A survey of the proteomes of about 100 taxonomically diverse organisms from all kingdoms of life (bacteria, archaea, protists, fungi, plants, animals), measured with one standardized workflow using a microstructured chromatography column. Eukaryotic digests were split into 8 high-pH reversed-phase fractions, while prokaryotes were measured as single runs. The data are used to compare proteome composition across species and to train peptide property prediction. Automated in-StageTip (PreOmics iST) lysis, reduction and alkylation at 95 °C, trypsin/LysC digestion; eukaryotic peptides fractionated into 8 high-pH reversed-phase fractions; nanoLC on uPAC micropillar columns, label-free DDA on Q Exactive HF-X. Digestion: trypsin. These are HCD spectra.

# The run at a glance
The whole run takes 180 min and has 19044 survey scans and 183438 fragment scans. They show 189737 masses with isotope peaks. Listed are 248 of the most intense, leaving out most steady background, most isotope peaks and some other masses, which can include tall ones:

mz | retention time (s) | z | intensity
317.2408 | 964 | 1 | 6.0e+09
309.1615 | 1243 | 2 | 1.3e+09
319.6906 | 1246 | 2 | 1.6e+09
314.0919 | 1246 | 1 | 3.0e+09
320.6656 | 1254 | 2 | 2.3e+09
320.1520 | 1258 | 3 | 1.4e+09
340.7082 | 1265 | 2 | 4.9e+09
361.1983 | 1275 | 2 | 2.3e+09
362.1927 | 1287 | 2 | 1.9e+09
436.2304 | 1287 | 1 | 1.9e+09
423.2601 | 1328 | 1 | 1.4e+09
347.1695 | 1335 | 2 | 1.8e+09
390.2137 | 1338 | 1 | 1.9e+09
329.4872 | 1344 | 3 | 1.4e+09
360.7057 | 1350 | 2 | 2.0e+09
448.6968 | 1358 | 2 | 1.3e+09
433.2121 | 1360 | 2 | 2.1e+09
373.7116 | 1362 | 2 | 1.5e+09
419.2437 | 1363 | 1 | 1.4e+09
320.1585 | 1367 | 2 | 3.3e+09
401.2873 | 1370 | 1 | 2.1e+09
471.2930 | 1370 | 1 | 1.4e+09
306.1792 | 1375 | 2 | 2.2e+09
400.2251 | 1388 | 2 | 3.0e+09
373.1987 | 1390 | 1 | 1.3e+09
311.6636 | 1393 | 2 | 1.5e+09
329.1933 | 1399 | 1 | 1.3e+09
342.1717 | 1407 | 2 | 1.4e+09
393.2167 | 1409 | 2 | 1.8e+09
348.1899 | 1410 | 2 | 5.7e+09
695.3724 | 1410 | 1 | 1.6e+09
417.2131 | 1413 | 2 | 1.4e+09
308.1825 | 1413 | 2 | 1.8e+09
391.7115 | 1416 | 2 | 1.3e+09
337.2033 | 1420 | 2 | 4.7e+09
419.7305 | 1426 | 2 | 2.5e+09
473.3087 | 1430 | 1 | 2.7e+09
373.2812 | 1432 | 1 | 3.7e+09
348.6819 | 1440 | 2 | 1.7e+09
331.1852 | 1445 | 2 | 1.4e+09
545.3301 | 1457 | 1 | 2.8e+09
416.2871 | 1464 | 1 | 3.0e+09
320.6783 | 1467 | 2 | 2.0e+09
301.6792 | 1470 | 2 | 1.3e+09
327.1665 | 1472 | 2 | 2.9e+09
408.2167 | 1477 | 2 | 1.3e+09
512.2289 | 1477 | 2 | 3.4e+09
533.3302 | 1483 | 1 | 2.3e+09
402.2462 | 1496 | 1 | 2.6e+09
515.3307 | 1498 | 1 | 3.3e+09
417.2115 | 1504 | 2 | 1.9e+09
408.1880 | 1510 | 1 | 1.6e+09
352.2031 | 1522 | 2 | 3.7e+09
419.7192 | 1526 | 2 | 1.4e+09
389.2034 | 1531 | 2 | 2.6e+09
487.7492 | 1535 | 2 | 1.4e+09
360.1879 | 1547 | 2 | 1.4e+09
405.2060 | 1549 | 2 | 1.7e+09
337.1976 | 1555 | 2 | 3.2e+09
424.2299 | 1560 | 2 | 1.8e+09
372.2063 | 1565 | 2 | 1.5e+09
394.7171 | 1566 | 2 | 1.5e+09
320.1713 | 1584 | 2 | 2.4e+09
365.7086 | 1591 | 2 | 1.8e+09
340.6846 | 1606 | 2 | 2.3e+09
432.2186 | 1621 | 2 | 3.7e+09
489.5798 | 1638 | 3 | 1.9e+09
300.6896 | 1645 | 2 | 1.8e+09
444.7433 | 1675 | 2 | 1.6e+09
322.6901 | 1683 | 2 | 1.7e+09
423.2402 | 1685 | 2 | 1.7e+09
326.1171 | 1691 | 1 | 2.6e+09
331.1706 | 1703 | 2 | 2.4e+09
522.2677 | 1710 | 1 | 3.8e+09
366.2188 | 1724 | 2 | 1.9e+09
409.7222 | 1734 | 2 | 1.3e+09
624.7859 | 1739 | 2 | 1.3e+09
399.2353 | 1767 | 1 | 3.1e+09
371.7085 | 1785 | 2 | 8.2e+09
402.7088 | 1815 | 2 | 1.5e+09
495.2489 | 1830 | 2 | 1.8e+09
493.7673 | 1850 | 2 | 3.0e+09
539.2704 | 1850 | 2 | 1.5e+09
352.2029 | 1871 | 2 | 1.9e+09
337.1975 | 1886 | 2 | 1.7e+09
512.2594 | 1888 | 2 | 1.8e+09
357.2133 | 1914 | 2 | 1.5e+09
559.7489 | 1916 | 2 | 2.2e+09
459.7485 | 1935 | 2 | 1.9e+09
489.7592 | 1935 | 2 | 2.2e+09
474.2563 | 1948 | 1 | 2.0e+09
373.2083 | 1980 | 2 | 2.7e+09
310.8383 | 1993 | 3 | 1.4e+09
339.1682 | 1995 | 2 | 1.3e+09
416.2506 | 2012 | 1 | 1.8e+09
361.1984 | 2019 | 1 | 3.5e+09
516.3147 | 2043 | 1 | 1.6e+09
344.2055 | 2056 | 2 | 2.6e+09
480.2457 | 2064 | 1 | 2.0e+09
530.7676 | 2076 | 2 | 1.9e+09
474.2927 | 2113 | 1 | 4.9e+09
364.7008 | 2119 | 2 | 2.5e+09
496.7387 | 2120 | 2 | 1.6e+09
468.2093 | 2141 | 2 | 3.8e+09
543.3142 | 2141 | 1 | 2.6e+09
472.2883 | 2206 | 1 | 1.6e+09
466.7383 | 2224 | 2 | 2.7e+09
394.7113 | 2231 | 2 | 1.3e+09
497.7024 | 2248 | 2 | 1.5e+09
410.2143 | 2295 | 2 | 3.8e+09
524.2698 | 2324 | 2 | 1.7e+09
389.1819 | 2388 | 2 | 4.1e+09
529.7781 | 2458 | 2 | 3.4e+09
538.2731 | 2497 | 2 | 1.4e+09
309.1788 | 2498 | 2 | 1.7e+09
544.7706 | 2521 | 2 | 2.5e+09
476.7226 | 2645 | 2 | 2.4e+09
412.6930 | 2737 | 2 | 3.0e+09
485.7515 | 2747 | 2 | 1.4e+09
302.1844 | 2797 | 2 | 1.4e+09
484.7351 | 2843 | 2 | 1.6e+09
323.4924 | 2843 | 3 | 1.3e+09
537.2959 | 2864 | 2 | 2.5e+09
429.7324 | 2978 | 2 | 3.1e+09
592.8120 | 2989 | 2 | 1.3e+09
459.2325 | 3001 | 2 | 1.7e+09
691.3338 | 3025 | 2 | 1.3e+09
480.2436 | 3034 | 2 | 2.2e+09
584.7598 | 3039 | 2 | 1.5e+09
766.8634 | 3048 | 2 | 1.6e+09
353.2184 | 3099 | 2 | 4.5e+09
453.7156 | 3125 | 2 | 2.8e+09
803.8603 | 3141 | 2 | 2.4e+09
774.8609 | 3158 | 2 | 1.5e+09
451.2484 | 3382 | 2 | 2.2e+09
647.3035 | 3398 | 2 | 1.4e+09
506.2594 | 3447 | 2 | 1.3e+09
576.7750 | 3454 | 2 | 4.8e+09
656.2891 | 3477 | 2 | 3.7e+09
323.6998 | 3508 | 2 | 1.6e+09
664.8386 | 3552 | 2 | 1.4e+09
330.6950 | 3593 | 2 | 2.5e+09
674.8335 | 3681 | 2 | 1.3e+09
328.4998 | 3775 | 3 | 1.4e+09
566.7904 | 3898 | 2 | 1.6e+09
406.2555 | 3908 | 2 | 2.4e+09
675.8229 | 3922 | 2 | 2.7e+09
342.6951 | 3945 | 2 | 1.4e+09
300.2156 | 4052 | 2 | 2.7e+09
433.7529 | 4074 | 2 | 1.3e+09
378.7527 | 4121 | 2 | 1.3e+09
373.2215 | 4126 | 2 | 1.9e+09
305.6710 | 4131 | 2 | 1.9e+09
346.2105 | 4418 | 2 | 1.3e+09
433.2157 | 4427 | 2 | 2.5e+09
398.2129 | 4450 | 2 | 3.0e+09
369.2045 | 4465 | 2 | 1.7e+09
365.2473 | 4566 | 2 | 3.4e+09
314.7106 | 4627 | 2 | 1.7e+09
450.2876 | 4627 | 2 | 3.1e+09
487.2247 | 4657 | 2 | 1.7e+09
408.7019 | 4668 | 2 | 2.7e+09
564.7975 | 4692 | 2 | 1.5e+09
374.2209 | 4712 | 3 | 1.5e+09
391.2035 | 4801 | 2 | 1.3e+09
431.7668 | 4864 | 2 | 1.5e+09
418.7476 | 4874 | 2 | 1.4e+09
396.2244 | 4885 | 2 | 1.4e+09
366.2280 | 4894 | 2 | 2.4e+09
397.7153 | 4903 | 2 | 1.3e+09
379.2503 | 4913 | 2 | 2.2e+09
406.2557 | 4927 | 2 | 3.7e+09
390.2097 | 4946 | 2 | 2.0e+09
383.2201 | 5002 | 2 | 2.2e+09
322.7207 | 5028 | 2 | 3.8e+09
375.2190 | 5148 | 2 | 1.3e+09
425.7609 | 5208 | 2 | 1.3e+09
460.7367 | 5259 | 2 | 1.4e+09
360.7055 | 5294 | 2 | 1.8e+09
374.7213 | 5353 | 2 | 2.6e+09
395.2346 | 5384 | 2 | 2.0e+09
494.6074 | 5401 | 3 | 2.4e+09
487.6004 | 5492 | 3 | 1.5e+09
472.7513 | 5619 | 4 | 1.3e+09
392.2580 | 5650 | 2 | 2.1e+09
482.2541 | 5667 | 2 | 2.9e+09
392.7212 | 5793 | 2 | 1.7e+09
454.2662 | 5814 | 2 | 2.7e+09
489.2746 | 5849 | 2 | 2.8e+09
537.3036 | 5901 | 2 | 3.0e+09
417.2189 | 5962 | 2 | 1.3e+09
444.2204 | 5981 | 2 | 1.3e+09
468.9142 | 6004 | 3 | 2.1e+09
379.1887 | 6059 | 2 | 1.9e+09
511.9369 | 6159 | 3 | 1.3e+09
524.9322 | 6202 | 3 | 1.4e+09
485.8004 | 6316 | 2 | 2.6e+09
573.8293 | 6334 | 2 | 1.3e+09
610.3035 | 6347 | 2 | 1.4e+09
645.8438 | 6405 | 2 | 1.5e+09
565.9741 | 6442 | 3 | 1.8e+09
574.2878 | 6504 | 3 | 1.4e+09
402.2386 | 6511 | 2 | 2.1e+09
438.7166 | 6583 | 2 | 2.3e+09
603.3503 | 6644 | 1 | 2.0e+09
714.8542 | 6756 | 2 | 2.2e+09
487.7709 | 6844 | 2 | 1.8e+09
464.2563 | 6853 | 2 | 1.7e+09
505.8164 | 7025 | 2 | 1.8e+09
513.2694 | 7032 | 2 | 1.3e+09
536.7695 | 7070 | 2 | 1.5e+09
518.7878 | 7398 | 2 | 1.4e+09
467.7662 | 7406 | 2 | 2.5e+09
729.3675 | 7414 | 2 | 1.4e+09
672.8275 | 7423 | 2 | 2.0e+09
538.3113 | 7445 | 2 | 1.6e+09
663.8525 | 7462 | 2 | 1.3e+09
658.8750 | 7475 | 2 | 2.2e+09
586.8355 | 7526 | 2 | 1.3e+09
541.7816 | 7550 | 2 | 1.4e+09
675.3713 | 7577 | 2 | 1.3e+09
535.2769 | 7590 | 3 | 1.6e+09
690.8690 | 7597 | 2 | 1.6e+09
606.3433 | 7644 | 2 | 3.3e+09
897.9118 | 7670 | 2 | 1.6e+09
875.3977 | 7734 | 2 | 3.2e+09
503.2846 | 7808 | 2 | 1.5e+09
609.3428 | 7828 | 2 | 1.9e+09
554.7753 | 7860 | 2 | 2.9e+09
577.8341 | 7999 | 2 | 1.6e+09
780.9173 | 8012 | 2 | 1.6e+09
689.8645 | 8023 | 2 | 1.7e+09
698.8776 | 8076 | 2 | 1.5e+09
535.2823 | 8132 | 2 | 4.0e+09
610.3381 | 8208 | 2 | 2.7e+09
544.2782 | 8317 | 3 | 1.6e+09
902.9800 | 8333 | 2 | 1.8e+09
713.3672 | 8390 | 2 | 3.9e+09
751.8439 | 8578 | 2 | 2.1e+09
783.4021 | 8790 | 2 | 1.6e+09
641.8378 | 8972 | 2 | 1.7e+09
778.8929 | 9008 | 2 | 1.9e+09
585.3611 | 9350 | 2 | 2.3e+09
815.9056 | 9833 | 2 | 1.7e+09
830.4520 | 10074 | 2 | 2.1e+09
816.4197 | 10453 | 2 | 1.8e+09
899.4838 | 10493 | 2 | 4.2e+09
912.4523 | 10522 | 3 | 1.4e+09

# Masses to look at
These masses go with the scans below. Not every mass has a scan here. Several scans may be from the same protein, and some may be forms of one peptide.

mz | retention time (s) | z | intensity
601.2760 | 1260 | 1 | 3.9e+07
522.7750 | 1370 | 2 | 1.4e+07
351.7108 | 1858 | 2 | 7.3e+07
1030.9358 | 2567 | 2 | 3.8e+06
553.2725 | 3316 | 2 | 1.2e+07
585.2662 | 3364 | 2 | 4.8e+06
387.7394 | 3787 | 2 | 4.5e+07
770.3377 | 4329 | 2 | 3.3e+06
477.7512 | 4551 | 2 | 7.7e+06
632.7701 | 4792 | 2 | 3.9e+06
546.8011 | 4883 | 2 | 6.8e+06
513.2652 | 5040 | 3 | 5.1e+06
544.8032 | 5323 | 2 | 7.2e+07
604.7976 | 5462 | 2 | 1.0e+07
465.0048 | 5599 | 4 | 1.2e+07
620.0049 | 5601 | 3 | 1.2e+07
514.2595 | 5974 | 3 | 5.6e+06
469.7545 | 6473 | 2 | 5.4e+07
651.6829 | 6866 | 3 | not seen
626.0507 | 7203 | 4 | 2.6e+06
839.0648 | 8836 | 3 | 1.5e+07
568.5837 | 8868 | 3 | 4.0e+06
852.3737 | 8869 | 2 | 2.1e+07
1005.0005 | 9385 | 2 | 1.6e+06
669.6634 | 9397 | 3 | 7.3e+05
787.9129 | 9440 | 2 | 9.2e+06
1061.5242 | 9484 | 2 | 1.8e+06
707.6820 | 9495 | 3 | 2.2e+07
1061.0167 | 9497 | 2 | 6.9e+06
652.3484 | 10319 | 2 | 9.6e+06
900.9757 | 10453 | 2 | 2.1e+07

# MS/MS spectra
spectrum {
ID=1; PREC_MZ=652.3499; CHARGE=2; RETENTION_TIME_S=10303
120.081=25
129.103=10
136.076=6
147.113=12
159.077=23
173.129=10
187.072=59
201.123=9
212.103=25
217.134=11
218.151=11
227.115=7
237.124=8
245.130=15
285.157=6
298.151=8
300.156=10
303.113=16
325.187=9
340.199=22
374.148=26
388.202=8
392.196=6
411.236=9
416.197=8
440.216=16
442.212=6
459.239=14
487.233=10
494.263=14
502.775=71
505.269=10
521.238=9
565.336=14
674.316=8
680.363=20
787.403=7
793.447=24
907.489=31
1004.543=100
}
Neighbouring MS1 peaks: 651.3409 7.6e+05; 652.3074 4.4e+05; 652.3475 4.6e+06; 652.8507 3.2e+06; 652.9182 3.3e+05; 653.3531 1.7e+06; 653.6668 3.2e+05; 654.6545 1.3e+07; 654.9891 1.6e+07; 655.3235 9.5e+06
Peak identities: 147.113 y1; 218.151 y2; 565.336 y5; 680.363 y6; 793.447 y7; 907.489 y8; 1004.543 y9; 502.775 y9^2; 187.072 b2; 300.156 b3; 129.103 y1-18; 201.123 y2-17; 494.263 y9-17^2; 159.077 a2; 212.103 int PN; 325.187 int LPN; 440.216 int PNLD; 674.316 int PNLDSF; 120.081 Imm-F
Candidate peptides:
#1 DALPNLDSFLAK (0.99)
From: DiGeorge syndrome critical region 14 (DGCR14, A0A8V0ZV89)

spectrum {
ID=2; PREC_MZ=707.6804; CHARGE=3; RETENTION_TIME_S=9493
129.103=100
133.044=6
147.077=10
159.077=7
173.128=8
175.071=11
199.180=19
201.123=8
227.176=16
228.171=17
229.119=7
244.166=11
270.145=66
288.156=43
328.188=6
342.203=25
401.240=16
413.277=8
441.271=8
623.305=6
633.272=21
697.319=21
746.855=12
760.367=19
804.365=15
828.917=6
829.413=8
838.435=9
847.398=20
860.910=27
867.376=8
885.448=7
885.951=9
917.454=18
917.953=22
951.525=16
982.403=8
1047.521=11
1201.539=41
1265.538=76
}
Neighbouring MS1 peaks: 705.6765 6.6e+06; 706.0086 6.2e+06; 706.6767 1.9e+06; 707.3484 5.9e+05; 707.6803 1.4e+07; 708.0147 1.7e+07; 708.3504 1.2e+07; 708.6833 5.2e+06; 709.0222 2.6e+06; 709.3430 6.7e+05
Peak identities: 760.367 y6; 847.398 y7; 1047.521 y9; 917.454 y17^2; 159.077 b2; 129.103 y1-18; 133.044 Imm-C(cam); 917.953 y17^2 iso1
Candidate peptides:
#1 SAEEAASMLAISISPDQC(+57.02)IK (0.90)
From: Cytoplasmic linker associated protein 2 (CLASP2, A0A8V0Z5U4)

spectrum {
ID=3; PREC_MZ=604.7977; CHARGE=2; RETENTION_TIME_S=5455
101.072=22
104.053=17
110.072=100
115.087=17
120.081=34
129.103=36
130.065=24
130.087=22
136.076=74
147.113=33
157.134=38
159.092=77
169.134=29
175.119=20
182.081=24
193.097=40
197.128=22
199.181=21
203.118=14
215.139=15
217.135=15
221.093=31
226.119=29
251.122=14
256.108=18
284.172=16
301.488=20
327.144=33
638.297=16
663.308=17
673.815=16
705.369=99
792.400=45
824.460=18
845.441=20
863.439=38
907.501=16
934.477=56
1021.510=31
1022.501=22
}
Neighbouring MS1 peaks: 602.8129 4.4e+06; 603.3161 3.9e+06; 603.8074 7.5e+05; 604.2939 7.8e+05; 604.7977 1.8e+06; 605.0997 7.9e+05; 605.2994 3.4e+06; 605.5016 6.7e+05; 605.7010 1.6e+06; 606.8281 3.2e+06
Peak identities: 175.119 y1; 705.369 y7; 792.400 y8; 863.439 y9; 934.477 y10; 1021.510 y11; 256.108 b2-18; 327.144 b3-18; 120.081 Imm-F; 159.092 Imm-W
Candidate peptides:
#1 WSAASPASFAGR as its M+1 isotope (0.99)
From: Cytoplasmic linker associated protein 2 (CLASP2, A0A8V0Z5U4)

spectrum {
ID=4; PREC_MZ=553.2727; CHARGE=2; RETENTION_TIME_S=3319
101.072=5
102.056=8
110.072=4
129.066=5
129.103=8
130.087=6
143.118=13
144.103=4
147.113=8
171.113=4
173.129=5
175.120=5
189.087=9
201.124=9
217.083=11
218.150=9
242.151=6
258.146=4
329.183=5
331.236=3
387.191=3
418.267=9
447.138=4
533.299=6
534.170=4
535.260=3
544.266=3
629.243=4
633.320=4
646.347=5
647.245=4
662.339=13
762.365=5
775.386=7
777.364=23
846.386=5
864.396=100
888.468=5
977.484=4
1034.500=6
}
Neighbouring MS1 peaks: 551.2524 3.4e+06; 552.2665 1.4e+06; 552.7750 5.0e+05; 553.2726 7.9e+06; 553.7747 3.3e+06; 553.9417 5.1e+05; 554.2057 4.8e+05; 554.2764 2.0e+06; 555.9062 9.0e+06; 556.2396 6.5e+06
Peak identities: 147.113 y1; 218.150 y2; 331.236 y3; 418.267 y4; 533.299 y5; 662.339 y6; 777.364 y7; 864.396 y8; 977.484 y9; 1034.500 y10; 129.066 b2; 242.151 b3; 329.183 b4; 129.103 y1-18; 130.087 y1-17; 201.124 y2-17; 258.146 y5-18^2; 846.386 y8-18; 101.072 a2; 544.266 precursor-18^2; 143.118 int GI-28; 171.113 int GI; 387.191 int DSLA; 447.138 int SDED; 102.056 Imm-E
Candidate peptides:
#1 AGISDEDSLAK (0.99)
From: Phosphoinositide phospholipase C (PLCH1, A0A8V0XAT3)

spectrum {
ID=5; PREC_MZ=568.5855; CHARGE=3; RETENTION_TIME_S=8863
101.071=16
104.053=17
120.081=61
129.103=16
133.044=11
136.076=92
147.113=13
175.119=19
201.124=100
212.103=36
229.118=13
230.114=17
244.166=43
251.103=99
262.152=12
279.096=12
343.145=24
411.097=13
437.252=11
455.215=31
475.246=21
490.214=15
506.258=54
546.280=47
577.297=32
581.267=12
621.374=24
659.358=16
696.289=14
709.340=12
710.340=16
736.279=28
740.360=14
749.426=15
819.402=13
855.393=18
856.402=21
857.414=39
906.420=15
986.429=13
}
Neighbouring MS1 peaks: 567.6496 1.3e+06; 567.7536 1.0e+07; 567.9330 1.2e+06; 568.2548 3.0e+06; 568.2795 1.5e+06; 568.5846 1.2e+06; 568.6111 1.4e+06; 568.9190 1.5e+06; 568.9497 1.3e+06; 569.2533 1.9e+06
Peak identities: 147.113 y1; 506.258 y5; 577.297 y6; 740.360 y7; 855.393 y8; 986.429 y9; 229.118 b2; 129.103 y1-18; 201.124 a2; 343.145 int PNM; 490.214 int PNMF; 736.279 int PNMFMD; 101.071 Imm-Q; 104.053 Imm-M; 120.081 Imm-F; 136.076 Imm-Y
Candidate peptides:
#1 DIPNMFMDYAGSQSK (0.99)
From: ER lipid raft associated 2 (ERLIN2, A0A8V0Z236)

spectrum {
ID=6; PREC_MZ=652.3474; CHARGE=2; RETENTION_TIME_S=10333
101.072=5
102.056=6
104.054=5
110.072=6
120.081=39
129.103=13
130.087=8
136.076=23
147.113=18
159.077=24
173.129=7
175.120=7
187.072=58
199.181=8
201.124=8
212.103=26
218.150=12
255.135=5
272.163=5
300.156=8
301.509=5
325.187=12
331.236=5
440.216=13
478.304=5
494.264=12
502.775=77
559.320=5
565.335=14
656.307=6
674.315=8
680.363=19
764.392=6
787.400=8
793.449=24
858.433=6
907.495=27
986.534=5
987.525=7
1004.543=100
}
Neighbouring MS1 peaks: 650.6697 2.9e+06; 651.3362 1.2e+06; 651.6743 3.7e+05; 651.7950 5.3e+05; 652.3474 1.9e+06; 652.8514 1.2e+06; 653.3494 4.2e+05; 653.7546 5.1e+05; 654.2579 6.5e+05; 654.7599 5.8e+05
The same precursor as scan 1. Shared peaks include that scan's y1, y2, y5, y6, y7, y8, y9 and y9^2.
Peak identities: 147.113 y1; 218.150 y2; 331.236 y3; 478.304 y4; 565.335 y5; 680.363 y6; 793.449 y7; 907.495 y8; 1004.543 y9; 502.775 y9^2; 559.320 y10^2; 187.072 b2; 300.156 b3; 129.103 y1-18; 130.087 y1-17; 201.124 y2-17; 986.534 y9-18; 987.525 y9-17; 494.264 y9-17^2; 159.077 a2; 272.163 a3; 212.103 int PN; 325.187 int LPN; 440.216 int PNLD; 674.315 int PNLDSF; 120.081 Imm-F
Candidate peptides:
#1 DALPNLDSFLAK (0.99)
From: DiGeorge syndrome critical region 14 (DGCR14, A0A8V0ZV89)

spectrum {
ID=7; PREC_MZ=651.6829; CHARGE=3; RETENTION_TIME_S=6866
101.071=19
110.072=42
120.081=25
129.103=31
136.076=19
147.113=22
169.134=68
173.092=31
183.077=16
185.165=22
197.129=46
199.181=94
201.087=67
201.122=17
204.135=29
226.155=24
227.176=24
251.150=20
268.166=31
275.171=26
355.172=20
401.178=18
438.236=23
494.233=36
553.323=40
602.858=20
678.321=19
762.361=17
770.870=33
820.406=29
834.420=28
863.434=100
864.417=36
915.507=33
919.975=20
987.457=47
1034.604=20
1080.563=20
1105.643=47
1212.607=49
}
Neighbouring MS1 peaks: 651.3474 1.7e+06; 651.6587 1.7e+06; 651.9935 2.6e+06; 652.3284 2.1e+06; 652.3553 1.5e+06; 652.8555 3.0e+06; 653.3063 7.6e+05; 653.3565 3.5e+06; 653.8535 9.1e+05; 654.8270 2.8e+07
Peak identities: 678.321 y6; 987.457 y9; 494.233 y9^2; 1212.607 y11; 863.434 y16^2; 919.975 y17^2; 227.176 b2; 199.181 a2; 401.178 int SGQQ; 438.236 int KPPD; 101.071 Imm-Q
Candidate peptides:
#1 IISGQQLPKPPDSMLGDR as its M+1 isotope (0.90)
From: Phosphoinositide phospholipase C (PLCH1, A0A8V0XAT3)

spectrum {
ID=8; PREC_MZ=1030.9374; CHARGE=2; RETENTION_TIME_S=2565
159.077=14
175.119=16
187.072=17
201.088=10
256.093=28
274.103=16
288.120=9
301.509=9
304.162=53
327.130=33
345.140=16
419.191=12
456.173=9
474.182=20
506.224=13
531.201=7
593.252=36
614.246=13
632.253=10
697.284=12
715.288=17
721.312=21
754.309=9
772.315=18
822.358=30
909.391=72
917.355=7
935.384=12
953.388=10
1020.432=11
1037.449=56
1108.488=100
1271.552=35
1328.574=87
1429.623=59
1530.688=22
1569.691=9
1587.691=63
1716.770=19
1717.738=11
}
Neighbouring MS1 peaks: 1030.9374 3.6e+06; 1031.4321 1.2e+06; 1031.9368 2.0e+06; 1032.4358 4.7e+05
Peak identities: 175.119 y1; 304.162 y2; 419.191 y3; 506.224 y4; 593.252 y5; 721.312 y6; 822.358 y7; 909.391 y8; 1037.449 y9; 1108.488 y10; 1271.552 y11; 1328.574 y12; 1429.623 y13; 1587.691 y15; 187.072 b2; 274.103 b3; 345.140 b4; 474.182 b5; 531.201 b6; 632.253 b7; 953.388 b10; 1020.432 y9-17; 1569.691 y15-18; 256.093 b3-18; 327.130 b4-18; 456.173 b5-18; 614.246 b7-18; 715.288 b8-18; 772.315 b9-18; 935.384 b10-18; 159.077 a2; 201.088 int AE; 288.120 int SAE
Candidate peptides:
#1 DASAEGTTGYAQSTQSSDER (0.99)
From: SHC SH2 domain-binding protein 1 (SHCBP1, A0A8V0ZUM9)

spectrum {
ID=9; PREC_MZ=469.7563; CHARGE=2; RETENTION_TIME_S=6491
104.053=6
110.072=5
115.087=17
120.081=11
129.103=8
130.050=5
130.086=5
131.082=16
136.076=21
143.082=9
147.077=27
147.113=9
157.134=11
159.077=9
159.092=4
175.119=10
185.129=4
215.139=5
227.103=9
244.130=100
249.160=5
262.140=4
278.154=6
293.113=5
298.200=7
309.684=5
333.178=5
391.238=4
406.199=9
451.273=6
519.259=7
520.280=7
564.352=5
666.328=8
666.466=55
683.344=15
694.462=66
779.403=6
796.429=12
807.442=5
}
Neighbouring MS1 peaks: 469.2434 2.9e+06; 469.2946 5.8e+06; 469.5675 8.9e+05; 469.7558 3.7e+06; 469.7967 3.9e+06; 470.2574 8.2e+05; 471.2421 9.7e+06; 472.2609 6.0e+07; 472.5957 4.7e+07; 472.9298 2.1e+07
Peak identities: 147.113 y1; 278.154 y2; 391.238 y3; 520.280 y4; 683.344 y5; 796.429 y6; 143.082 b2; 129.103 y1-18; 130.086 y1-17; 779.403 y6-17; 115.087 a2; 406.199 int LYE; 104.053 Imm-M; 136.076 Imm-Y
Candidate peptides:
#1 AALYELMK (0.95)
From: Cytoplasmic linker associated protein 2 (CLASP2, A0A8V0Z5U4)

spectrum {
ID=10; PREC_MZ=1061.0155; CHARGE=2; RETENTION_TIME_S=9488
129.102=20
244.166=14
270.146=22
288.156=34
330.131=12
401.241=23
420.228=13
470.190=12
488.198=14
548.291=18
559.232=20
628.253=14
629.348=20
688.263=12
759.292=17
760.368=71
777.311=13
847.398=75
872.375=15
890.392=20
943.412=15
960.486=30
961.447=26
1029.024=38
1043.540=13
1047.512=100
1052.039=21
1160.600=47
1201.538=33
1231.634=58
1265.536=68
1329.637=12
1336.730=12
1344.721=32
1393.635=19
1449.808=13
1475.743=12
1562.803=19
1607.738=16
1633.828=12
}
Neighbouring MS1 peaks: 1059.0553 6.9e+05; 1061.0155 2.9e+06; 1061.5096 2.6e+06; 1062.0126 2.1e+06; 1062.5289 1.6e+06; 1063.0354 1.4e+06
Same neutral mass as scan 2, in a different charge state and at about the same time. Recurring here: that scan's y6, y7 and y9.
Peak identities: 420.228 y3; 548.291 y4; 760.368 y6; 847.398 y7; 960.486 y8; 1047.512 y9; 1160.600 y10; 1231.634 y11; 1344.721 y12; 1475.743 y13; 1562.803 y14; 1633.828 y15; 488.198 b5; 559.232 b6; 777.311 b8; 890.392 b9; 129.102 y1-18; 470.190 b5-18; 628.253 b7-18; 759.292 b8-18; 872.375 b9-18; 943.412 b10-18; 270.146 int SIS-18; 288.156 int SIS; 330.131 int AEE; 401.241 int ISIS
Candidate peptides:
#1 SAEEAASMLAISISPDQC(+57.02)IK (0.99)
From: Cytoplasmic linker associated protein 2 (CLASP2, A0A8V0Z5U4)

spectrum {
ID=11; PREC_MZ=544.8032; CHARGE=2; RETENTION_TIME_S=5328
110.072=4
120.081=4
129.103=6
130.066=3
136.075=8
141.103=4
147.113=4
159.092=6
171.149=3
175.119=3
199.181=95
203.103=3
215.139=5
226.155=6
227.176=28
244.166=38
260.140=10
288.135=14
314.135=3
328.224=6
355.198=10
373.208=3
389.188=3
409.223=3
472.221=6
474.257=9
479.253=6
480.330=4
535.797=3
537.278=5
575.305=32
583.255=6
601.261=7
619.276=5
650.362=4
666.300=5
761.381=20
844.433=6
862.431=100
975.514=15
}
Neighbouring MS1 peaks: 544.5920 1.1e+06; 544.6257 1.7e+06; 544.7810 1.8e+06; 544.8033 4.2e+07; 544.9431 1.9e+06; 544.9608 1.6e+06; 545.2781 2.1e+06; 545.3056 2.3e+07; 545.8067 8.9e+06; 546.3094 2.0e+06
Peak identities: 147.113 y1; 244.166 y2; 373.208 y3; 474.257 y4; 575.305 y5; 761.381 y6; 862.431 y7; 975.514 y8; 227.176 b2; 328.224 b3; 129.103 y1-18; 226.155 y2-18; 355.198 y3-18; 479.253 y8-18^2; 199.181 a2; 535.797 precursor-18^2; 203.103 int TT; 215.139 int IT; 260.140 int TW-28; 288.135 int TW; 159.092 Imm-W
Candidate peptides:
#1 IITWTTEPK (0.99)
From: Cytoplasmic linker associated protein 2 (CLASP2, A0A8V0Z5U4) (or a close relative)

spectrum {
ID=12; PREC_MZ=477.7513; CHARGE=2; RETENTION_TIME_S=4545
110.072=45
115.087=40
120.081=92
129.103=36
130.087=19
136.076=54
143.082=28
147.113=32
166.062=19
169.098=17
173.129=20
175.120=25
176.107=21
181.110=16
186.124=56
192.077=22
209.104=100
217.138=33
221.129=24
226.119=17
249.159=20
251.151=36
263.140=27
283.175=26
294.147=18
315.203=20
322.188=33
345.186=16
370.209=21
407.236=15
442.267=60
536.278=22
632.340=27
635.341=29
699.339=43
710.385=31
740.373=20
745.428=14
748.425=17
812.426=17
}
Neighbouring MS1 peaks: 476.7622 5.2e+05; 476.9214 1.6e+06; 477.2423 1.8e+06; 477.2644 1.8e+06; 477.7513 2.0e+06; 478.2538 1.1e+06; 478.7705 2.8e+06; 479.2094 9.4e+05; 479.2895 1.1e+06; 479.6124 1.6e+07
Compared with scan 9, this peptide measures about 15.99 Da heavier. Shared peaks include scan 9's b2 and y1. Shifted by that mass: scan 9's y2 to 294.147, y3 to 407.236, y4 to 536.278, y5 to 699.339, y6 to 812.426.
Peak identities: 147.113 y1; 294.147 y2; 407.236 y3; 536.278 y4; 699.339 y5; 812.426 y6; 143.082 b2; 129.103 y1-18; 130.087 y1-17; 635.341 y5-64; 748.425 y6-64; 115.087 a2; 136.076 Imm-Y
Candidate peptides:
#1 AALYELM(+15.99)K (0.98)
From: Cytoplasmic linker associated protein 2 (CLASP2, A0A8V0Z5U4)

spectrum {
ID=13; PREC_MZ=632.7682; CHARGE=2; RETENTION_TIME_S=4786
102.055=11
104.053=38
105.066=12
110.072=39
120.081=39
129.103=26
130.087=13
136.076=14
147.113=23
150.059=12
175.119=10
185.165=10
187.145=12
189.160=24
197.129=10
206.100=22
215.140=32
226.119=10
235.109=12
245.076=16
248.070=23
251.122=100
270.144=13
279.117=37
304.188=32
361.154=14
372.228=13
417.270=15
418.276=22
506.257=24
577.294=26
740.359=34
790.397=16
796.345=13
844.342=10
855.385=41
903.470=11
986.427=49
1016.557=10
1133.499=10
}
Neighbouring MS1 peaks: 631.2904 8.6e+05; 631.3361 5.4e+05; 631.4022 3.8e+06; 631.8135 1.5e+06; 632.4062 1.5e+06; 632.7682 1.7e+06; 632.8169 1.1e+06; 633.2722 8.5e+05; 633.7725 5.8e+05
Compared with scan 5, the neutral mass is about 439.21 Da lighter. Recurring here: that scan's y1, y5, y6, y7, y8 and y9.
Peak identities: 147.113 y1; 506.257 y5; 577.294 y6; 740.359 y7; 855.385 y8; 986.427 y9; 1133.499 y10; 279.117 b2; 129.103 y1-18; 130.087 y1-17; 251.122 a2; 235.109 int YA; 104.053 Imm-M; 120.081 Imm-F; 136.076 Imm-Y
Candidate peptides:
#1 MFMDYAGSQSK (0.99)
From: ER lipid raft associated 2 (ERLIN2, A0A8V0Z236)

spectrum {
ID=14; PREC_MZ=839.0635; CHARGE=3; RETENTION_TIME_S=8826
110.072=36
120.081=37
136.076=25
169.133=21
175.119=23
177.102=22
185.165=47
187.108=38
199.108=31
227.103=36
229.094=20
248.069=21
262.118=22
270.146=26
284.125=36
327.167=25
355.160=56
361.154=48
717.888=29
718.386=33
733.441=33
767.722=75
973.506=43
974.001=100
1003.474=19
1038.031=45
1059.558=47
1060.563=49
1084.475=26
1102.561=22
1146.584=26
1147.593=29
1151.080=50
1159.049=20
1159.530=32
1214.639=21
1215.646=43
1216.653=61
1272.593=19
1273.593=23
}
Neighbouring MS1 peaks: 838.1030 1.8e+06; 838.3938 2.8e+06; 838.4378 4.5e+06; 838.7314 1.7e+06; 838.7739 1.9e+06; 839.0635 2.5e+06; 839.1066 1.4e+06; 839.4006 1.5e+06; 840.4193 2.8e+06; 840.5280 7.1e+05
Peak identities: 175.119 y1; 1084.475 y8; 1159.049 y19^2; 169.133 a2; 110.072 Imm-H; 136.076 Imm-Y
Candidate peptides:
#1 VPSGLVADYHNYLSQC(+57.02)EELYR as its M+2 isotope (0.40)
#2 VPSGLVADYHN(+0.98)YLSQC(+57.02)EELYR as its M+1 isotope (0.10)
The extra dalton could be deamidation or an isotope peak.
From: SHC SH2 domain-binding protein 1 (SHCBP1, A0A8V0ZUM9), if the peptide is right

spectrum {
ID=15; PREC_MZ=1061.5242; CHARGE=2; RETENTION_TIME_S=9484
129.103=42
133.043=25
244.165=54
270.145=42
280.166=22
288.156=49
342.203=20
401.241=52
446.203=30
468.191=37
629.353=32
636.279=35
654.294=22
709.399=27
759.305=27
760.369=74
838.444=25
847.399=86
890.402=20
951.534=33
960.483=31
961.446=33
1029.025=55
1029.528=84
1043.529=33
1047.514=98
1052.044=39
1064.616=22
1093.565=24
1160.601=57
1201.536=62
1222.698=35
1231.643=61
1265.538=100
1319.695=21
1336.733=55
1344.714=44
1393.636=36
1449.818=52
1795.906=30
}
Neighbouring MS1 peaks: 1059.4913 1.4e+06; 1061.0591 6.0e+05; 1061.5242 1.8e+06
Peak identities: 760.369 y6; 847.399 y7; 960.483 y8; 1047.514 y9; 1160.601 y10; 1231.643 y11; 1344.714 y12; 890.402 b9; 961.446 b10; 129.103 y1-18; 759.305 b8-18; 270.145 int SIS-18; 288.156 int SIS; 401.241 int ISIS; 133.043 Imm-C(cam)
Candidate peptides:
#1 SAEEAASMLAISISPDQC(+57.02)IK as its M+1 isotope (0.90)
From: Cytoplasmic linker associated protein 2 (CLASP2, A0A8V0Z5U4)

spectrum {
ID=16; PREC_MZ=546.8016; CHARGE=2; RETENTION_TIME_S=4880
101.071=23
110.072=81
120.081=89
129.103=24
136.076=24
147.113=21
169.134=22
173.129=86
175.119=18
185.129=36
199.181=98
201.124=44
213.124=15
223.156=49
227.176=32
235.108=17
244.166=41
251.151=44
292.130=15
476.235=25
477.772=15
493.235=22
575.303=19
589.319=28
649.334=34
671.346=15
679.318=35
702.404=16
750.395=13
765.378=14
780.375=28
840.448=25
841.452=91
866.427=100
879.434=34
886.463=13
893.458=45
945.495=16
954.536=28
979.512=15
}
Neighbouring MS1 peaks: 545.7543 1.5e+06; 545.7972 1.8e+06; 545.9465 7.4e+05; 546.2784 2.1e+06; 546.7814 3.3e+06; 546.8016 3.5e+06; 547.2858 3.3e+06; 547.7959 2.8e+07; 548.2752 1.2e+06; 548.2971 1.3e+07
Relative to scan 11, this peptide measures about 4.00 Da heavier. The peaks in common include that scan's b2, y1, y2 and y5. Shifted by that mass: scan 11's y6 to 765.378, y7 to 866.427, y8 to 979.512.
Peak identities: 147.113 y1; 244.166 y2; 575.303 y5; 765.378 y6; 866.427 y7; 979.512 y8; 227.176 b2; 129.103 y1-18; 199.181 a2
Candidate peptides:
#1 IITW(+3.99)TTEPK (0.90)
From: Cytoplasmic linker associated protein 2 (CLASP2, A0A8V0Z5U4) (or a close relative)

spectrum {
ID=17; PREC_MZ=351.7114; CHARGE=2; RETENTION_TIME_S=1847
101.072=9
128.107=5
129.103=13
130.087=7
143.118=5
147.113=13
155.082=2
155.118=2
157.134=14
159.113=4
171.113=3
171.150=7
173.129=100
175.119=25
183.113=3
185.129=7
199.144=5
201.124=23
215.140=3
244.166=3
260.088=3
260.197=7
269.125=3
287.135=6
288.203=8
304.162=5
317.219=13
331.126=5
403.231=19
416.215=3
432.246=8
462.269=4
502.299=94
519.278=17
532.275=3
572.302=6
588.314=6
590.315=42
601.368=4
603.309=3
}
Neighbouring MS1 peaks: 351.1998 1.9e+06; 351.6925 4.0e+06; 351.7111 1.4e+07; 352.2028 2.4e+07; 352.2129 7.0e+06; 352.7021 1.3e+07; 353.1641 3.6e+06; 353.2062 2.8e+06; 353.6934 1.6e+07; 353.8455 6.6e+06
Peak identities: 147.113 y1; 403.231 y4; 502.299 y5; 601.368 y6; 201.124 b2; 129.103 y1-18; 130.087 y1-17; 183.113 b2-18; 173.129 a2; 171.150 int VV-28; 199.144 int VV; 101.072 Imm-Q
Candidate peptides:
#1 TVVGQAK (0.35)
#2 TVGQAVK (0.30)
#3 LSANGLK (0.10)
The evidence is split between these peptides.

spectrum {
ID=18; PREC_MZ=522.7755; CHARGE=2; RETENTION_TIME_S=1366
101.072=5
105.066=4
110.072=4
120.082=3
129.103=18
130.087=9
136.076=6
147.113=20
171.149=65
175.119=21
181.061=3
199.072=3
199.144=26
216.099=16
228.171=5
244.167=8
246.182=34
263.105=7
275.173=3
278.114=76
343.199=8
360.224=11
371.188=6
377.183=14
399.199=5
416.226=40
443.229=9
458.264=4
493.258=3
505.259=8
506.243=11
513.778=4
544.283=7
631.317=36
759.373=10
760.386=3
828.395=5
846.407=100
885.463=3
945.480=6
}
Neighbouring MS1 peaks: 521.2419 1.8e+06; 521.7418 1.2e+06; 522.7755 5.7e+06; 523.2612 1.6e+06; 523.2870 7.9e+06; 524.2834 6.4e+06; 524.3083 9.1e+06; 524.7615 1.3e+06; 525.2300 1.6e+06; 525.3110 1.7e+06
Peak identities: 175.119 y1; 416.226 y4; 544.283 y5; 631.317 y6; 759.373 y7; 846.407 y8; 945.480 y9; 199.144 b2; 399.199 y4-17; 371.188 y7-18^2; 828.395 y8-18; 171.149 a2; 216.099 int SQ; 101.072 Imm-Q
Candidate peptides:
#1 VVSQSQPGSR (0.99)
From: Cytoplasmic linker associated protein 2 (CLASP2, A0A8V0Z5U4)

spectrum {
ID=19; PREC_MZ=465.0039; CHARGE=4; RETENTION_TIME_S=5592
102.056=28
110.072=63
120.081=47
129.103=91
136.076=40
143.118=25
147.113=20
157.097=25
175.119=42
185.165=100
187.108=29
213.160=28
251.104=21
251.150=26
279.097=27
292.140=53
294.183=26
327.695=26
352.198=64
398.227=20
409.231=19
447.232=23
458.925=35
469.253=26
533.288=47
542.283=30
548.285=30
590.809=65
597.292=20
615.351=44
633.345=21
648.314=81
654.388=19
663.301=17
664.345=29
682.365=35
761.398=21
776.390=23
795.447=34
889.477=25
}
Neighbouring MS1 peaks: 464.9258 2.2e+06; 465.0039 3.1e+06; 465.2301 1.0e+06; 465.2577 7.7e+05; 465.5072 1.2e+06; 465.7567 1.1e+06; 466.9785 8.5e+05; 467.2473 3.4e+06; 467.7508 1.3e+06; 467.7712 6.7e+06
Peak identities: 147.113 y1; 469.253 y4; 682.365 y6; 795.447 y7; 398.227 y7^2; 213.160 b2; 664.345 b6; 129.103 y1-18; 187.108 y2-17; 185.165 a2; 102.056 Imm-E; 110.072 Imm-H
Candidate peptides:
#1 LVQHDAVEGILNVHQGK (0.90)
From: SHC SH2 domain-binding protein 1 (SHCBP1, A0A8V0ZUM9)

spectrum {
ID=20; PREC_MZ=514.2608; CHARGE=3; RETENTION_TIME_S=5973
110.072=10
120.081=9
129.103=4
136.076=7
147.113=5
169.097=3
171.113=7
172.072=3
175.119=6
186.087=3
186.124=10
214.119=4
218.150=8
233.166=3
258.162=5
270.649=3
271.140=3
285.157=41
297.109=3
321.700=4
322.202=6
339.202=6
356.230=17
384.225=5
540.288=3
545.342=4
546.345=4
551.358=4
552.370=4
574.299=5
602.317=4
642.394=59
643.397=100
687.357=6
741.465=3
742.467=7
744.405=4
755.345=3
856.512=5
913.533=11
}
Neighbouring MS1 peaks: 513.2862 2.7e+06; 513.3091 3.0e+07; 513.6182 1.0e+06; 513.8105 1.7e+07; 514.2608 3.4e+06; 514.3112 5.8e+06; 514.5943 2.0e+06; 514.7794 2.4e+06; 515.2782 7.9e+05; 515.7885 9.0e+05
Peak identities: 175.119 y1; 540.288 y4; 270.649 y4^2; 687.357 y5; 755.345 b7; 110.072 Imm-H; 120.081 Imm-F
Candidate peptides:
#1 HFLADNGVFHVER (0.90)
From: Phosphoinositide phospholipase C (PLCH1, A0A8V0XAT3)
Probably mixed in: LGNVPSGILR (2+, m/z 513.31): 171.113 b2; 285.157 b3; 384.225 b4; 545.342 y5; 642.394 y6; 741.465 y7

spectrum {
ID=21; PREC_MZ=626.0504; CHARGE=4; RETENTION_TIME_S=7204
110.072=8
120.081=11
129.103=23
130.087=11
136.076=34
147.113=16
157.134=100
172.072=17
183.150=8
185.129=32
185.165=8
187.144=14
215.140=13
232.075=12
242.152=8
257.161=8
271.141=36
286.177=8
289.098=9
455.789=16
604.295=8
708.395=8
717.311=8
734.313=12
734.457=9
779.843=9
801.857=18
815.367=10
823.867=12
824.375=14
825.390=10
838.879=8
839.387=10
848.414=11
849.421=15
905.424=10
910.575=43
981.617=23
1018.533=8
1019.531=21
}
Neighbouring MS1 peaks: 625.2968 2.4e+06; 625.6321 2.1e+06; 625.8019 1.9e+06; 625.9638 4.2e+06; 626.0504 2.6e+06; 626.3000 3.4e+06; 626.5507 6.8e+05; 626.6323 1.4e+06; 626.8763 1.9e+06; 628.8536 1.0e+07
Peak identities: 147.113 y1; 905.424 y16^2; 129.103 y1-18; 130.087 y1-17; 110.072 Imm-H; 136.076 Imm-Y
Candidate peptides:
#1 GAGVEIYPGSTC(+57.02)TLLDNGIHHC(+57.02)K as its M+2 isotope (0.40)
From: SHC SH2 domain-binding protein 1 (SHCBP1, A0A8V0ZUM9), if the peptide is right

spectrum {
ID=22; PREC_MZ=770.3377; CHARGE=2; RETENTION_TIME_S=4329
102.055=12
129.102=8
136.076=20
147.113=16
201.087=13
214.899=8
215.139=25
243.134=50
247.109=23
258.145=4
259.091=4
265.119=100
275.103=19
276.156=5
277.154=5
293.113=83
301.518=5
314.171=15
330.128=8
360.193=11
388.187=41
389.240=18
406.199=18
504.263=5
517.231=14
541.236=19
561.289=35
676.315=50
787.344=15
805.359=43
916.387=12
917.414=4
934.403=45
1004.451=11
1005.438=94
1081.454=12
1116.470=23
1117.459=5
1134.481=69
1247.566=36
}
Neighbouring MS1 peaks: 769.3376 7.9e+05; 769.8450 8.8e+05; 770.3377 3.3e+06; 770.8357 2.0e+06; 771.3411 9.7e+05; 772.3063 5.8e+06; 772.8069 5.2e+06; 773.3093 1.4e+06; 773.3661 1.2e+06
Peak identities: 147.113 y1; 276.156 y2; 389.240 y3; 504.263 y4; 561.289 y5; 676.315 y6; 805.359 y7; 934.403 y8; 1005.438 y9; 1134.481 y10; 1247.566 y11; 293.113 b2; 406.199 b3; 129.102 y1-18; 258.145 y2-18; 787.344 y7-18; 916.387 y8-18; 1116.470 y10-18; 1117.459 y10-17; 275.103 b2-18; 388.187 b3-18; 517.231 b4-18; 102.055 a1; 265.119 a2; 201.087 int EA; 215.139 int LE-28; 243.134 int LE; 259.091 int EE; 277.154 int YL; 314.171 int LEA; 330.128 int EAE; 136.076 Imm-Y
Candidate peptides:
#1 EYLEAEEN(+0.98)GDLEK (0.99)
From: DiGeorge syndrome critical region 14 (DGCR14, A0A8V0ZV89)

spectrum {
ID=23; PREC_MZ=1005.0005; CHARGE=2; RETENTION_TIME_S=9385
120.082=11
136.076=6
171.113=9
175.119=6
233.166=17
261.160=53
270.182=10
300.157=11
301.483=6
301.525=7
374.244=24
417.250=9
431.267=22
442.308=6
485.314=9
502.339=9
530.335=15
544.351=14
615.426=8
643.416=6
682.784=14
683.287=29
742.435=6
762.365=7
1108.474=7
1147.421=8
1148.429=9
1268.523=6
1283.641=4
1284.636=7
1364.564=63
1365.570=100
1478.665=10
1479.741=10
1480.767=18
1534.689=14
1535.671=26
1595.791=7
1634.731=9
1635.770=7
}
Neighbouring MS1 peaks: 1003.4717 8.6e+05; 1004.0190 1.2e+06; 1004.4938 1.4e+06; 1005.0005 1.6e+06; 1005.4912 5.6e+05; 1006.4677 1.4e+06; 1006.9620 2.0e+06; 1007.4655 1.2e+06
Peak identities: 762.365 y7; 1364.564 y12; 682.784 y12^2; 1534.689 y14; 261.160 b2; 374.244 b3; 530.335 b5; 643.416 b6; 233.166 a2; 502.339 a5; 615.426 a6; 270.182 int LVG; 120.082 Imm-F; 683.287 y12^2 iso1; 1365.570 y12 iso1
Candidate peptides:
#1 FLLVGLPC(+57.02)TEDETAQDAK as its M+2 isotope (0.80)
From: Phosphoinositide phospholipase C (PLCH1, A0A8V0XAT3), if the peptide is right

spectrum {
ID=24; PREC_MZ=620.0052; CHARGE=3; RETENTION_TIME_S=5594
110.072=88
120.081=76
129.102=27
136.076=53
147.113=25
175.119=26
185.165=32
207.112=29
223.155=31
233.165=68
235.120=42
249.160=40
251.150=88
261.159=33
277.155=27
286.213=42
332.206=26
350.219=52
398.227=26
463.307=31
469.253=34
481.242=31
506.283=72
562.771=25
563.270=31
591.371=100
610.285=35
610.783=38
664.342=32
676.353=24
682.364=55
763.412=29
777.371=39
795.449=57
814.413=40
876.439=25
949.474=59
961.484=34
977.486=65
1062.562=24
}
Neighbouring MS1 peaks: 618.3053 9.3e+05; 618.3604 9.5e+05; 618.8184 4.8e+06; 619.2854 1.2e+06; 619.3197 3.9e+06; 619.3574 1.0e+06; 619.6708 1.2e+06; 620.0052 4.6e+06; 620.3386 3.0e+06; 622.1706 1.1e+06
Peak identities: 147.113 y1; 469.253 y4; 682.364 y6; 795.449 y7; 398.227 y7^2; 664.342 b6; 763.412 b7; 949.474 b9; 1062.562 b10; 129.102 y1-18; 814.413 y15-17^2; 185.165 a2; 110.072 Imm-H
Candidate peptides:
#1 LVQHDAVEGILNVHQGK as its M+1 isotope (0.90)
From: SHC SH2 domain-binding protein 1 (SHCBP1, A0A8V0ZUM9)

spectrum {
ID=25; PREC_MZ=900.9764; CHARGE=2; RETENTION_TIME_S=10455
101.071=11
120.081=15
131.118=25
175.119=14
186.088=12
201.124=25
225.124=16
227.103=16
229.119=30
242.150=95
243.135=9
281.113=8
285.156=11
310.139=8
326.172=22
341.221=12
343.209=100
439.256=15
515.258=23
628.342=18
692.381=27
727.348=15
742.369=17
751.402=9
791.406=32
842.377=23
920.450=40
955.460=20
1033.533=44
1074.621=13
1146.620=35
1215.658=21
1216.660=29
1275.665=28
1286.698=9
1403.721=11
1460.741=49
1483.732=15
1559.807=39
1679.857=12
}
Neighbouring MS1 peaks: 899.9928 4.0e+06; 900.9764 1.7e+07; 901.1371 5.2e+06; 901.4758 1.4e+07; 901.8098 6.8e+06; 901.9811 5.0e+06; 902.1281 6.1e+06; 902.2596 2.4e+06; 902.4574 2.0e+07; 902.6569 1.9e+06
Peak identities: 175.119 y1; 343.209 y3; 515.258 y5; 628.342 y6; 791.406 y7; 920.450 y8; 1033.533 y9; 1146.620 y10; 1275.665 y11; 1403.721 y12; 1460.741 y13; 1559.807 y14; 242.150 b2; 341.221 b3; 1286.698 b11; 225.124 b2-17; 751.402 b7-17; 186.088 int GQ; 243.135 int EL; 285.156 int QVG; 101.071 Imm-Q
Candidate peptides:
#1 LQVGQELLEYLGDPAR (0.99)
From: Cytoplasmic linker associated protein 2 (CLASP2, A0A8V0Z5U4)

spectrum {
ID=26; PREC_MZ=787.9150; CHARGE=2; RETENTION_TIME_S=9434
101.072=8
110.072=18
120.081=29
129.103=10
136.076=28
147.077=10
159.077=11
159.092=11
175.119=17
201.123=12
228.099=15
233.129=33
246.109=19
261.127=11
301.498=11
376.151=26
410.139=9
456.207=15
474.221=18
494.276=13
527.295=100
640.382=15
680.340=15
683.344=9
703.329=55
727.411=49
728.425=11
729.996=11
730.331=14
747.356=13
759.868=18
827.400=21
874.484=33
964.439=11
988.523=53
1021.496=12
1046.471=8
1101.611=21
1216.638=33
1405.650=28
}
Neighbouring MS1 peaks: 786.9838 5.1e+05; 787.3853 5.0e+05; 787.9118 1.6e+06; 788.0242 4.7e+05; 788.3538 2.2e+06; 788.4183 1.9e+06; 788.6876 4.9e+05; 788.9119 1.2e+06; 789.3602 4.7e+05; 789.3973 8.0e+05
Peak identities: 175.119 y1; 527.295 y5; 640.382 y6; 727.411 y7; 874.484 y8; 988.523 y9; 1101.611 y10; 1216.638 y11; 159.077 b2; 246.109 b3; 474.221 b5; 228.099 b3-18; 456.207 b5-18; 683.344 b7-18; 201.123 int SL; 120.081 Imm-F
Candidate peptides:
#1 TGSLDLNFSIPSPAR (0.99)
From: RING-type E3 ubiquitin transferase (SH3RF3, A0A8V0YM49)

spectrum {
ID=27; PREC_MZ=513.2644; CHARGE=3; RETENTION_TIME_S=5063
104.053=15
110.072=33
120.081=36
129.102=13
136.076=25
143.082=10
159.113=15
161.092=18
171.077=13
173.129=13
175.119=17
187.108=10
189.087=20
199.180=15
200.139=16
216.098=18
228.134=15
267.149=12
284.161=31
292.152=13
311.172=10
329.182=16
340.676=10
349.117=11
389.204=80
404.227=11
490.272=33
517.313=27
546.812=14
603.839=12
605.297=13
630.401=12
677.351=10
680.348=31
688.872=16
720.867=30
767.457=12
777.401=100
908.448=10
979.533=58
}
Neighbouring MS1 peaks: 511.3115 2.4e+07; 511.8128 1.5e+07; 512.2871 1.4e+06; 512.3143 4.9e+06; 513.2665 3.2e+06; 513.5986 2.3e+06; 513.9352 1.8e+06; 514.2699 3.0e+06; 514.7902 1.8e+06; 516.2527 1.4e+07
Peak identities: 175.119 y1; 292.152 y5^2; 680.348 y6; 340.676 y6^2; 777.401 y7; 389.204 y7^2; 908.448 y8; 189.087 b2; 171.077 b2-18; 284.161 b3-18; 161.092 a2; 200.139 int LN-28; 216.098 int NT; 228.134 int LN; 311.172 int LNT-18; 329.182 int LNT; 104.053 Imm-M; 110.072 Imm-H
Candidate peptides:
#1 TSLLNTMPPHSSPR (0.90)
From: Cytoplasmic linker associated protein 2 (CLASP2, A0A8V0Z5U4)
Probably mixed in: VSM(+15.99)NLPDHIITQR (3+, m/z 513.94): 187.108 b2; 404.227 y3; 517.313 y4; 767.457 y6; 979.533 y8

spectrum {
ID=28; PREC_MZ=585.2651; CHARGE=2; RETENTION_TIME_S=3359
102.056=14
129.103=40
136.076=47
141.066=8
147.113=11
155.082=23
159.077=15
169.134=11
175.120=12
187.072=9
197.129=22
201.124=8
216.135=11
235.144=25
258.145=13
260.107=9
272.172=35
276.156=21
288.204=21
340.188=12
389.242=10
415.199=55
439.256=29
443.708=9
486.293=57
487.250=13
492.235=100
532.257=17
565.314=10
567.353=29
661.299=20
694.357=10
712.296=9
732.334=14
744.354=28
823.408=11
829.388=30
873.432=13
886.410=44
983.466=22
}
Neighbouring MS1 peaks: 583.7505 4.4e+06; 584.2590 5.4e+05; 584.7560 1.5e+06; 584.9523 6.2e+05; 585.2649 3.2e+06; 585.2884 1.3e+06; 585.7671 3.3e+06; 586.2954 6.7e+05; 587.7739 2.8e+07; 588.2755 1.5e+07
Peak identities: 175.120 y1; 272.172 y2; 532.257 y4; 661.299 y5; 732.334 y6; 829.388 y7; 415.199 y7^2; 886.410 y8; 443.708 y8^2; 983.466 y9; 492.235 y9^2; 187.072 b2; 159.077 a2; 155.082 int PG; 102.056 Imm-E
Candidate peptides:
#1 GEPGPAEMEPR (0.99)
From: RING-type domain-containing protein (LOC422426, A0A8V0XVQ5)

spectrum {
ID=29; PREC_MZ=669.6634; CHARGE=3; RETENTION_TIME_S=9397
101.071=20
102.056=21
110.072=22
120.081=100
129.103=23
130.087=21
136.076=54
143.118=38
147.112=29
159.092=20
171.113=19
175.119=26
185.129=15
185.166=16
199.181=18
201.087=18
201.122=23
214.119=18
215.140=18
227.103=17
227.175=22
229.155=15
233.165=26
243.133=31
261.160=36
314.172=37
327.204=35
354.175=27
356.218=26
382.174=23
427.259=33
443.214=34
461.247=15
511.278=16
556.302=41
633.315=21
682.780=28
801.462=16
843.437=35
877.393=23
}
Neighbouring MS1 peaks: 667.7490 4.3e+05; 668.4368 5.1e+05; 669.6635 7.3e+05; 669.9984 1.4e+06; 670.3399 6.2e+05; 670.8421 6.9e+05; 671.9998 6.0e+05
Peak identities: 147.112 y1; 633.315 y6; 877.393 y8; 682.780 y12^2; 261.160 b2; 129.103 y1-18; 130.087 y1-17; 201.122 y2-17; 233.165 a2; 101.071 Imm-Q; 102.056 Imm-E; 120.081 Imm-F
Candidate peptides:
#1 FLLVGLPC(+57.02)TEDETAQDAK (0.90)
From: Phosphoinositide phospholipase C (PLCH1, A0A8V0XAT3)

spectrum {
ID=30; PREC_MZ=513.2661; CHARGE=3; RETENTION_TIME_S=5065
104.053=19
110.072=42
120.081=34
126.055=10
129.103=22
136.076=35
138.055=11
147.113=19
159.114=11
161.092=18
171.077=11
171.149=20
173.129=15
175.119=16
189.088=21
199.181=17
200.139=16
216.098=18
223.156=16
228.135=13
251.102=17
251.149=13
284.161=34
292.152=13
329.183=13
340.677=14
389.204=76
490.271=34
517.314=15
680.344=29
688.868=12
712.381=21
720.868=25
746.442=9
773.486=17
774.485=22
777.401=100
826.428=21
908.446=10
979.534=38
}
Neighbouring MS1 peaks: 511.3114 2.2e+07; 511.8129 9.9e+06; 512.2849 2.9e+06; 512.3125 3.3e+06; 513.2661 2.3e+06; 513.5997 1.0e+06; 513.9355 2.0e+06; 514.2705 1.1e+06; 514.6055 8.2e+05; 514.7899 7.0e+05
The same precursor as scan 27 and at about the same time. Shared peaks include that scan's b2, y1, y5^2, y6, y6^2, y7, y7^2 and y8.
Peak identities: 175.119 y1; 292.152 y5^2; 680.344 y6; 340.677 y6^2; 777.401 y7; 389.204 y7^2; 908.446 y8; 189.088 b2; 171.077 b2-18; 284.161 b3-18; 161.092 a2; 200.139 int LN-28; 216.098 int NT; 228.135 int LN; 329.183 int LNT; 104.053 Imm-M; 110.072 Imm-H
Candidate peptides:
#1 TSLLNTMPPHSSPR (0.90)
From: Cytoplasmic linker associated protein 2 (CLASP2, A0A8V0Z5U4)

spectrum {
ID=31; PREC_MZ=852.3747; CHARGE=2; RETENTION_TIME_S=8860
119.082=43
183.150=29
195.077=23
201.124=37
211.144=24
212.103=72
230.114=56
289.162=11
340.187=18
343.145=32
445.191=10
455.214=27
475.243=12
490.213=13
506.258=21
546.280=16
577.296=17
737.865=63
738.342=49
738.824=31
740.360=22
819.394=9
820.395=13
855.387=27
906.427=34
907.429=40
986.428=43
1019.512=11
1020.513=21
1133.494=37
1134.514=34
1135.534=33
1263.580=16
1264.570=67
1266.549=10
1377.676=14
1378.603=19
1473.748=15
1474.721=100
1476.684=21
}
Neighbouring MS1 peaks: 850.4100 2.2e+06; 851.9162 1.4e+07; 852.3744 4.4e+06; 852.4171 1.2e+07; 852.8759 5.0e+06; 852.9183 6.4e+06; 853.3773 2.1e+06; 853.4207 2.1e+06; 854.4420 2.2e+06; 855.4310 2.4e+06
Same neutral mass as scan 5, in a different charge state and at about the same time. The peaks in common include that scan's y5, y6, y7, y8 and y9.
Peak identities: 506.258 y5; 577.296 y6; 740.360 y7; 855.387 y8; 986.428 y9; 1133.494 y10; 201.124 a2
Candidate peptides:
#1 DIPNMFMDYAGSQSK (0.99)
From: ER lipid raft associated 2 (ERLIN2, A0A8V0Z236)
Probably mixed in: TQPLEDISC(+57.02)IAWNR (2+, m/z 851.92): 230.114 b2; 289.162 y2; 475.243 y3; 546.280 y4; 819.394 y6; 906.427 y7; 1019.512 y8; 1263.580 y10

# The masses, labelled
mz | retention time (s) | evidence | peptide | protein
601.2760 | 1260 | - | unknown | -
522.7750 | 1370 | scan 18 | VVSQSQPGSR | CLASP2
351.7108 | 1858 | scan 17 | TVVGQAK (only a guess) | -
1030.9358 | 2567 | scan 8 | DASAEGTTGYAQSTQSSDER | SHCBP1
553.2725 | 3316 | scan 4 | AGISDEDSLAK | PLCH1
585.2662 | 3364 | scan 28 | GEPGPAEMEPR | RING-type domain-containing protein (A0A8V0XVQ5)
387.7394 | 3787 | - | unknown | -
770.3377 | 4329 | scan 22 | EYLEAEEN(+0.98)GDLEK | DGCR14
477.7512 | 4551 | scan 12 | AALYELM(+15.99)K | CLASP2
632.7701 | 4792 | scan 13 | MFMDYAGSQSK | ERLIN2
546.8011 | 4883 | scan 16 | IITW(+3.99)TTEPK | CLASP2 (or a close relative)
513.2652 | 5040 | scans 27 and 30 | TSLLNTMPPHSSPR | CLASP2
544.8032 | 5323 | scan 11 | IITWTTEPK | CLASP2 (or a close relative)
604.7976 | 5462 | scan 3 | WSAASPASFAGR as its M+1 isotope | CLASP2
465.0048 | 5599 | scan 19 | LVQHDAVEGILNVHQGK | SHCBP1
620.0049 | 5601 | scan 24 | LVQHDAVEGILNVHQGK as its M+1 isotope | SHCBP1
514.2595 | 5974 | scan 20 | HFLADNGVFHVER | PLCH1
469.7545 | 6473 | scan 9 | AALYELMK | CLASP2
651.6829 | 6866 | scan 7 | IISGQQLPKPPDSMLGDR as its M+1 isotope | PLCH1
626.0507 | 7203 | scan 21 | GAGVEIYPGSTC(+57.02)TLLDNGIHHC(+57.02)K as its M+2 isotope (only a guess) | SHCBP1, if the peptide is right
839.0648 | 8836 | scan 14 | VPSGLVADYHNYLSQC(+57.02)EELYR as its M+2 isotope (only a guess) | SHCBP1, if the peptide is right
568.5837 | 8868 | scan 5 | DIPNMFMDYAGSQSK | ERLIN2
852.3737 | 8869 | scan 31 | DIPNMFMDYAGSQSK | ERLIN2
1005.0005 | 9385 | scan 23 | FLLVGLPC(+57.02)TEDETAQDAK as its M+2 isotope (uncertain) | PLCH1, if the peptide is right
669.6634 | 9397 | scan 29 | FLLVGLPC(+57.02)TEDETAQDAK | PLCH1
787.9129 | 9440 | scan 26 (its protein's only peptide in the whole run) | TGSLDLNFSIPSPAR | SH3RF3 (rests on one peptide)
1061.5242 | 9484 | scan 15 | SAEEAASMLAISISPDQC(+57.02)IK as its M+1 isotope | CLASP2
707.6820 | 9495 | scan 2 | SAEEAASMLAISISPDQC(+57.02)IK | CLASP2
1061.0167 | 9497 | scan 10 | SAEEAASMLAISISPDQC(+57.02)IK | CLASP2
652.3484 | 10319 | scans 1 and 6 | DALPNLDSFLAK | DGCR14
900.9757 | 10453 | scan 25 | LQVGQELLEYLGDPAR | CLASP2

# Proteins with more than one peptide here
- Scans 1, 6 and 22: 2 peptides of DiGeorge syndrome critical region 14 (DGCR14, A0A8V0ZV89). These scans cover residues 69-81 and 144-155 of its 479 residues.
- Scans 2, 3, 9, 10, 11, 12, 15, 16, 18, 25, 27 and 30: 7 peptides of Cytoplasmic linker associated protein 2 (CLASP2, A0A8V0Z5U4). These scans cover residues 22-37, 572-583, 683-692, 1073-1081, 1250-1263, 1325-1332 and 1408-1427 of its 1540 residues. 1 of the peptides could also come from a close relative.
- Scans 4, 7, 20 and 29: 4 peptides of Phosphoinositide phospholipase C (PLCH1, A0A8V0XAT3). These scans cover residues 17-29, 140-150, 751-768 and 991-1008 of its 1710 residues. Scan 23 may belong here too.
- Scans 5, 13 and 31: 2 peptides of ER lipid raft associated 2 (ERLIN2, A0A8V0Z236). These scans cover residues 303-317 of its 345 residues.
- Scans 8, 19 and 24: 2 peptides of SHC SH2 domain-binding protein 1 (SHCBP1, A0A8V0ZUM9). These scans cover residues 428-444 and 547-566 of its 657 residues. Scans 14 and 21 may belong here too.